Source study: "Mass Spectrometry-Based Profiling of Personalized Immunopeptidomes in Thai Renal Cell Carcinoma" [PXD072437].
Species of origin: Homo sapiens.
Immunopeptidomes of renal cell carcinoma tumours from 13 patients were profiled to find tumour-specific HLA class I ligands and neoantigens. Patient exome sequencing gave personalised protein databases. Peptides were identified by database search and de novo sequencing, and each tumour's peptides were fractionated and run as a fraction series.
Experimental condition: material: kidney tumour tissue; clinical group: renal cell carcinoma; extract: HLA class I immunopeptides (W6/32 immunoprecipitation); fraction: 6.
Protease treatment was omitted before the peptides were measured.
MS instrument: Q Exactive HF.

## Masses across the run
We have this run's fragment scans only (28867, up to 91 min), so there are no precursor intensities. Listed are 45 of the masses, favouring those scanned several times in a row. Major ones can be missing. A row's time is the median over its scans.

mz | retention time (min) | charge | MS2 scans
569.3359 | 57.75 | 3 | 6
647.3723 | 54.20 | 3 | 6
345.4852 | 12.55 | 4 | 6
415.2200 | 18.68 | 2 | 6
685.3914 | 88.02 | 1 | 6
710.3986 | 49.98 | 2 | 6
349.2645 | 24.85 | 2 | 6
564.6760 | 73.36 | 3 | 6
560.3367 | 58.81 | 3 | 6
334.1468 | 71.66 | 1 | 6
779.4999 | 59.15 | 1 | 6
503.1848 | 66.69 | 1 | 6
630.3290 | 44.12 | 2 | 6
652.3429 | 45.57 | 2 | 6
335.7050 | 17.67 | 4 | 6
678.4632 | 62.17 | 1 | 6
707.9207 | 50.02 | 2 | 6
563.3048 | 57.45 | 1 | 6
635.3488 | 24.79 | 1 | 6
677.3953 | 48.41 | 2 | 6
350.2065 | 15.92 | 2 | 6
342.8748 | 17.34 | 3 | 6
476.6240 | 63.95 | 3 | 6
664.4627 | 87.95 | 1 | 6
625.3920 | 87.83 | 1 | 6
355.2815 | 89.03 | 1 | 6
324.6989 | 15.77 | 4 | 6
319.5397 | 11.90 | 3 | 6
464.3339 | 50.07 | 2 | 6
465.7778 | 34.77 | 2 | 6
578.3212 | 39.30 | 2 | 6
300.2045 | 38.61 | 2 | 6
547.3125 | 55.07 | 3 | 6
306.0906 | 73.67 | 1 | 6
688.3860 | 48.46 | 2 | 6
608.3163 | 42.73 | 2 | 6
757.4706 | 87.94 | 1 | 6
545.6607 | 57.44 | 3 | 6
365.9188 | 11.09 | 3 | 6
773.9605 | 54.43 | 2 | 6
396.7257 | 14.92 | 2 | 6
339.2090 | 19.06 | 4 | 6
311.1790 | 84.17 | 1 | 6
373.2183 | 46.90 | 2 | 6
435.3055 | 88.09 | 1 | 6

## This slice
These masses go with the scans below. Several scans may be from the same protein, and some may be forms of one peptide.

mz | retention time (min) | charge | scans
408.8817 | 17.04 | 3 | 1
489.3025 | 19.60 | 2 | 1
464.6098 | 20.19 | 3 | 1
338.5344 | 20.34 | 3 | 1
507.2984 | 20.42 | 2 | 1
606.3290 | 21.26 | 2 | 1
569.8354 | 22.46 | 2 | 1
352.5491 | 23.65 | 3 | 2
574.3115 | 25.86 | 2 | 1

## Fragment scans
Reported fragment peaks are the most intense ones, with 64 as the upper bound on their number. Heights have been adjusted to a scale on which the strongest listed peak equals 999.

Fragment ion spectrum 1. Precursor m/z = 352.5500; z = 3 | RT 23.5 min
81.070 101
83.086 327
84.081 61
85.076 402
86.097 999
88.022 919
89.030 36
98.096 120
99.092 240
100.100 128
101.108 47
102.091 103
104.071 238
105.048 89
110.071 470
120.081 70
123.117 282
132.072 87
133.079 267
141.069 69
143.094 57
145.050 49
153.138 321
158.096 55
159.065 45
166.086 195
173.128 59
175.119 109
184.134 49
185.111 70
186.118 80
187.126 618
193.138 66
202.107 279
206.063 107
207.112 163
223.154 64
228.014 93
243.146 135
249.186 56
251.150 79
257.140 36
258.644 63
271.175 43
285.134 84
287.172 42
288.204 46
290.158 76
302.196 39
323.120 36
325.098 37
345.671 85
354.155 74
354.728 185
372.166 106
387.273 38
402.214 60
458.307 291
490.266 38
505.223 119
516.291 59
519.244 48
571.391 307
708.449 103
Proposed peptides: {"LSFHLAVLR": "99%"}
From: Glutamine--fructose-6-phosphate aminotransferase [isomerizing] 2 (GFPT2, O94808)
Peak identities:
86.10  Imm-L/I
110.07  Imm-H
120.08  Imm-F
173.13  a2
175.12  y1
271.18  y2-NH3
288.20  y2
354.16  internal SFH-H2O
354.73  y6^2+
372.17  internal SFH
387.27  y3
458.31  y4
571.39  y5
708.45  y6

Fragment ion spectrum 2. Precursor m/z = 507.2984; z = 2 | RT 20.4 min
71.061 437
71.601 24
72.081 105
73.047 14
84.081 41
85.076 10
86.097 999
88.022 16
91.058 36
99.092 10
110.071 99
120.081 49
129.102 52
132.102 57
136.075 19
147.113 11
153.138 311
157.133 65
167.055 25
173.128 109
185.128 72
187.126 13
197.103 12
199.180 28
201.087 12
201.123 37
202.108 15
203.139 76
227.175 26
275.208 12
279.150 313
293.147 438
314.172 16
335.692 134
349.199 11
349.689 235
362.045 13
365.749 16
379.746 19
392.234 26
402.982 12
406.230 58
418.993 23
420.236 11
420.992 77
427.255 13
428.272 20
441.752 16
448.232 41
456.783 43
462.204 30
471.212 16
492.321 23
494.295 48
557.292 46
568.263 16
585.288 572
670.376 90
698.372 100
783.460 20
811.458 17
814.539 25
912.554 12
Proposed peptides: {"GRSFHILAI": "95%"}
From: Nucleoporin SEH1 (SEH1L, Q96EE3)
Peak identities:
86.10  Imm-L/I
110.07  Imm-H
120.08  Imm-F
132.10  y1
185.13  y2-H2O
197.10  b2-NH3
199.18  internal IL-CO
203.14  y2
227.18  internal IL
293.15  b5^2+
349.69  b6^2+
406.23  b7^2+
420.24  a4
441.75  b8^2+
448.23  b4
557.29  a5
568.26  b5-NH3
585.29  b5
670.38  a6
698.37  b6
783.46  a7
811.46  b7

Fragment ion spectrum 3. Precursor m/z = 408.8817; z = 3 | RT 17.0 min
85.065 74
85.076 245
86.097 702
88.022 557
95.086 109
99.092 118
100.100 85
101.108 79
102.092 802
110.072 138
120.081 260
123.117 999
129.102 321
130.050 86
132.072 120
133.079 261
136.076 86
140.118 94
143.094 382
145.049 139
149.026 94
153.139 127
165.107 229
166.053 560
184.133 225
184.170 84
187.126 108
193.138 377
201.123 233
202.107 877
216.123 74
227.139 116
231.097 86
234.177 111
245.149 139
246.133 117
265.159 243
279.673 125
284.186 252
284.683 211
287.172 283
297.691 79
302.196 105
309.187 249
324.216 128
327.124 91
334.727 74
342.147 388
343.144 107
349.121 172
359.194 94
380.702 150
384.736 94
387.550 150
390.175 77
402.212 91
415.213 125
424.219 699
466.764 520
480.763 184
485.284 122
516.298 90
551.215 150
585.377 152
Proposed peptides: {"RRFWNSIVM[Oxidation]": "95%"}
From: Coiled-coil-helix-coiled-coil-helix domain-containing protein 7 (CHCHD7, Q9BUK0)
Peak identities:
86.10  Imm-L/I
120.08  Imm-F
166.05  y1
201.12  y2-CH4SO
380.70  b5^2+
387.55  precursor-CH4SO^3+
415.21  b6-H2O^2+
424.22  b6^2+
480.76  b7^2+

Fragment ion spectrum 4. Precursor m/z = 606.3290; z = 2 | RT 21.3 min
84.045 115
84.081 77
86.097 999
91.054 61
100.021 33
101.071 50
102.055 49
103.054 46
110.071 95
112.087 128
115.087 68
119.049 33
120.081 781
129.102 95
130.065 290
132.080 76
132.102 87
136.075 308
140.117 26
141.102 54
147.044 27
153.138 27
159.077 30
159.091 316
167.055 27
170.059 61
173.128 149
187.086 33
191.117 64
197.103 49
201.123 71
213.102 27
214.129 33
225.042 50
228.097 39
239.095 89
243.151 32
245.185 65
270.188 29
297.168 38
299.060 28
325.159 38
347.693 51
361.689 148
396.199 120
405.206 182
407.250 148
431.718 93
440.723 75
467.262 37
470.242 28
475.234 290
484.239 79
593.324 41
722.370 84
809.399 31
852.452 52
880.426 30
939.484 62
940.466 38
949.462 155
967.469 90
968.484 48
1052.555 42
Proposed peptides: {"RIHWESASLL": "99%"}
From: Complement C3 (C3, P01024)
Peak identities:
84.05  Imm-E-H2O
86.10  Imm-L/I
102.06  Imm-E
110.07  Imm-H
112.09  Imm-R-NH3
132.10  y1
159.08  internal SA
159.09  Imm-W
173.13  internal SL-CO
201.12  internal SL
245.19  y2
270.19  b2
361.69  b5^2+
396.20  b6-H2O^2+
405.21  b6^2+
407.25  b3
431.72  b7-H2O^2+
440.72  b7^2+
475.23  b8-H2O^2+
484.24  b8^2+
593.32  b4
722.37  b5
809.40  b6
949.46  b8-H2O
967.47  b8

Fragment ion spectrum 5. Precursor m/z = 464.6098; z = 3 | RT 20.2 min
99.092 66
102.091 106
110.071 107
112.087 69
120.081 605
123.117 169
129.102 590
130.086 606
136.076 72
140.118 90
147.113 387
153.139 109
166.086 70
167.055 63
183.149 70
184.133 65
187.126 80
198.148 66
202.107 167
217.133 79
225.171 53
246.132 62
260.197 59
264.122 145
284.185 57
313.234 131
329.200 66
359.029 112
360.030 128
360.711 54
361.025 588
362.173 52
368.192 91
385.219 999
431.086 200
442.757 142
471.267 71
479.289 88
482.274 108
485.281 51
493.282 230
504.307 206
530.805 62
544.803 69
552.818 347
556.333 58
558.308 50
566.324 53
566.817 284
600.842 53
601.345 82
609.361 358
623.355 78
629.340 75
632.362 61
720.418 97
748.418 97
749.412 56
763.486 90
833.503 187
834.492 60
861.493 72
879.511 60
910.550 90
Proposed peptides: {"RIDPFVRTFLK": "99%"}
From: Dolichyl-diphosphooligosaccharide--protein glycosyltransferase 48 kDa subunit (DDOST, P39656)
Peak identities:
112.09  Imm-R-NH3
120.08  Imm-F
129.10  y1-H2O
130.09  y1-NH3
147.11  y1
260.20  y2
368.19  b3-NH3
385.22  b3
442.76  b7^2+
482.27  b4
493.28  b8^2+
504.31  y8^2+
552.82  y9-H2O^2+
558.31  b9-NH3^2+
566.82  b9^2+
601.35  a5
609.36  y10-H2O^2+
623.36  b10^2+
629.34  b5
748.42  internal PFVRTF
763.49  y6
910.55  y7

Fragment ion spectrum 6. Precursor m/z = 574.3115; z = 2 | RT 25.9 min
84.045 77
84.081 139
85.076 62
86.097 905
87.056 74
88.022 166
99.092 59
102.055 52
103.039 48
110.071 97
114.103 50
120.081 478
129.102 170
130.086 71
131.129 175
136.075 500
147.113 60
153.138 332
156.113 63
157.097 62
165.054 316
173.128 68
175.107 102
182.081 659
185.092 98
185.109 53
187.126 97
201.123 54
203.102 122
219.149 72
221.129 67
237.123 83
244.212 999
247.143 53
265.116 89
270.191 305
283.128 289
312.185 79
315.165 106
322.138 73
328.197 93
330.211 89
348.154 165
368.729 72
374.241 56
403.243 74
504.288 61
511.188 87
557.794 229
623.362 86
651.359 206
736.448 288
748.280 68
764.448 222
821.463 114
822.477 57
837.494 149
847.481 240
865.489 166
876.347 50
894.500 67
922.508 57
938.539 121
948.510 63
Proposed peptides: {"FVRTFLTTY": "99%"}
From: Son of sevenless homolog 1 (SOS1, Q07889) (or a close relative)
Peak identities:
86.10  Imm-L/I
120.08  Imm-F
136.08  Imm-Y
182.08  y1
219.15  a2
247.14  b2
265.12  y2-H2O
283.13  y2
403.24  b3
504.29  b4
623.36  a5
651.36  b5
736.45  a6
764.45  b6
837.49  a7
847.48  b7-H2O
865.49  b7

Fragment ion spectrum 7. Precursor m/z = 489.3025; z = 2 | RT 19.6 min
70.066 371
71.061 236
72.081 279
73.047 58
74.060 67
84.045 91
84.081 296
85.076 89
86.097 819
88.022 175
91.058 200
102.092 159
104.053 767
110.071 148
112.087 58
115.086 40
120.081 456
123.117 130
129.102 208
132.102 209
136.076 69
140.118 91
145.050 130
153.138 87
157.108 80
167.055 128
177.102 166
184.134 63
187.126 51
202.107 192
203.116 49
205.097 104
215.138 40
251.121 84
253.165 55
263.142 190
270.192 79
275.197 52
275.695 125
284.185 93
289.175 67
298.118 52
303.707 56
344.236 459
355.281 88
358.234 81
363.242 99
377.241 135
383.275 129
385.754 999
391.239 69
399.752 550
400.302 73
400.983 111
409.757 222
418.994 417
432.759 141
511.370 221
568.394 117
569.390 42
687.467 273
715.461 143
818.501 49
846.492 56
Proposed peptides: {"RIIKGFMI": "99%"}
From: Peptidylprolyl isomerase domain and WD repeat-containing protein 1 (PPWD1, Q96BP3)
Peak identities:
84.08  Imm-K-NH3
86.10  Imm-L/I
104.05  Imm-M
112.09  Imm-R-NH3
120.08  Imm-F
132.10  y1
253.17  b2-NH3
263.14  y2
270.19  b2
275.70  b5-H2O^2+
355.28  a3
358.23  b6^2+
383.28  b3
511.37  b4
568.39  b5
687.47  a6
715.46  b6
818.50  a7
846.49  b7

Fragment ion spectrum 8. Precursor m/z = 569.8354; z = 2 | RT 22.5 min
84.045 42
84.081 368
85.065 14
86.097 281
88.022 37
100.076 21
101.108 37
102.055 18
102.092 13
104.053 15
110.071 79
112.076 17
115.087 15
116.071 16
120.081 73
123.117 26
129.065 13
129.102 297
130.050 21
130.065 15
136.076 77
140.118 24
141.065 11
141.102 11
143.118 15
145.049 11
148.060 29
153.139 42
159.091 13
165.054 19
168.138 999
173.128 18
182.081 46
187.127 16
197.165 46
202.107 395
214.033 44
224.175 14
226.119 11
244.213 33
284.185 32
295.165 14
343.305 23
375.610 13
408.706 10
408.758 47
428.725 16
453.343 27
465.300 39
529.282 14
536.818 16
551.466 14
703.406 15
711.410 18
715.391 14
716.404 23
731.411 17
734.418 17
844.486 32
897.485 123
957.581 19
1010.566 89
Proposed peptides: {"KIADRFLLY": "60%", "KITFRTPLY": "30%"}
From: LIM domain transcription factor LMO4 (LMO4, P61968), if the peptide is right
Peak identities (first sequence):
84.08  Imm-K-NH3
86.10  Imm-L/I
101.11  a1
120.08  Imm-F
136.08  Imm-Y
182.08  y1
224.18  b2-H2O
295.17  y2
711.41  y5
731.41  b6
897.49  y7
957.58  b8
1010.57  y8

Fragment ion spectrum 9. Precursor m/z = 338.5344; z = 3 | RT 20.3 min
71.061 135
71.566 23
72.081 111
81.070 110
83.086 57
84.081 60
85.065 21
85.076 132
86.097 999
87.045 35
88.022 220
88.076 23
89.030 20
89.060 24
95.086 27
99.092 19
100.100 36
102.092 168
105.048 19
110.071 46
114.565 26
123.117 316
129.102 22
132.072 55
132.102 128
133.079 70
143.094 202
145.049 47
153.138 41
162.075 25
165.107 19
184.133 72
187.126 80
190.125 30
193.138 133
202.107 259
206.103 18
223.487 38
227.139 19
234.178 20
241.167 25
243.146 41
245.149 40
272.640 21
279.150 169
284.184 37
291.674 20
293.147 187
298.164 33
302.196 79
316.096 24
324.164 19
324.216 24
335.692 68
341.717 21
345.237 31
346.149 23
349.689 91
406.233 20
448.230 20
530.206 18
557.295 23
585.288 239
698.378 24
The same neutral mass as scan 2, in a different charge state and at about the same time. Shared peaks include scan 2's b4, b5, b5^2+, b6, b6^2+, b7^2+ and y1.
Proposed peptides: {"GRSFHILAI": "95%"}
From: Nucleoporin SEH1 (SEH1L, Q96EE3)
Peak identities:
86.10  Imm-L/I
110.07  Imm-H
132.10  y1
293.15  b5^2+
349.69  b6^2+
406.23  b7^2+
448.23  b4
557.30  a5
585.29  b5
698.38  b6

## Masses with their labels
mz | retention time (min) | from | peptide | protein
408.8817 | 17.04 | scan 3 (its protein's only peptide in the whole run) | RRFWNSIVM[Oxidation] | CHCHD7 (rests on one peptide)
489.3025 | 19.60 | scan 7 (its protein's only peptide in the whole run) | RIIKGFMI | PPWD1 (rests on one peptide)
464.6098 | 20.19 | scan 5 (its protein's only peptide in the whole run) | RIDPFVRTFLK | DDOST (rests on one peptide)
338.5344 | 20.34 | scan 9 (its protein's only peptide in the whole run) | GRSFHILAI | SEH1L (rests on one peptide)
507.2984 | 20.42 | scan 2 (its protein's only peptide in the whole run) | GRSFHILAI | SEH1L (rests on one peptide)
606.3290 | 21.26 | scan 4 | RIHWESASLL | C3
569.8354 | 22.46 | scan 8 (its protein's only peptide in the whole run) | KIADRFLLY (uncertain) | LMO4, if the peptide is right (rests on one peptide)
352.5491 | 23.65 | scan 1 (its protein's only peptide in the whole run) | LSFHLAVLR | GFPT2 (rests on one peptide)
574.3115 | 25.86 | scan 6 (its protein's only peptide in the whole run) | FVRTFLTTY | SOS1 (or a close relative) (rests on one peptide)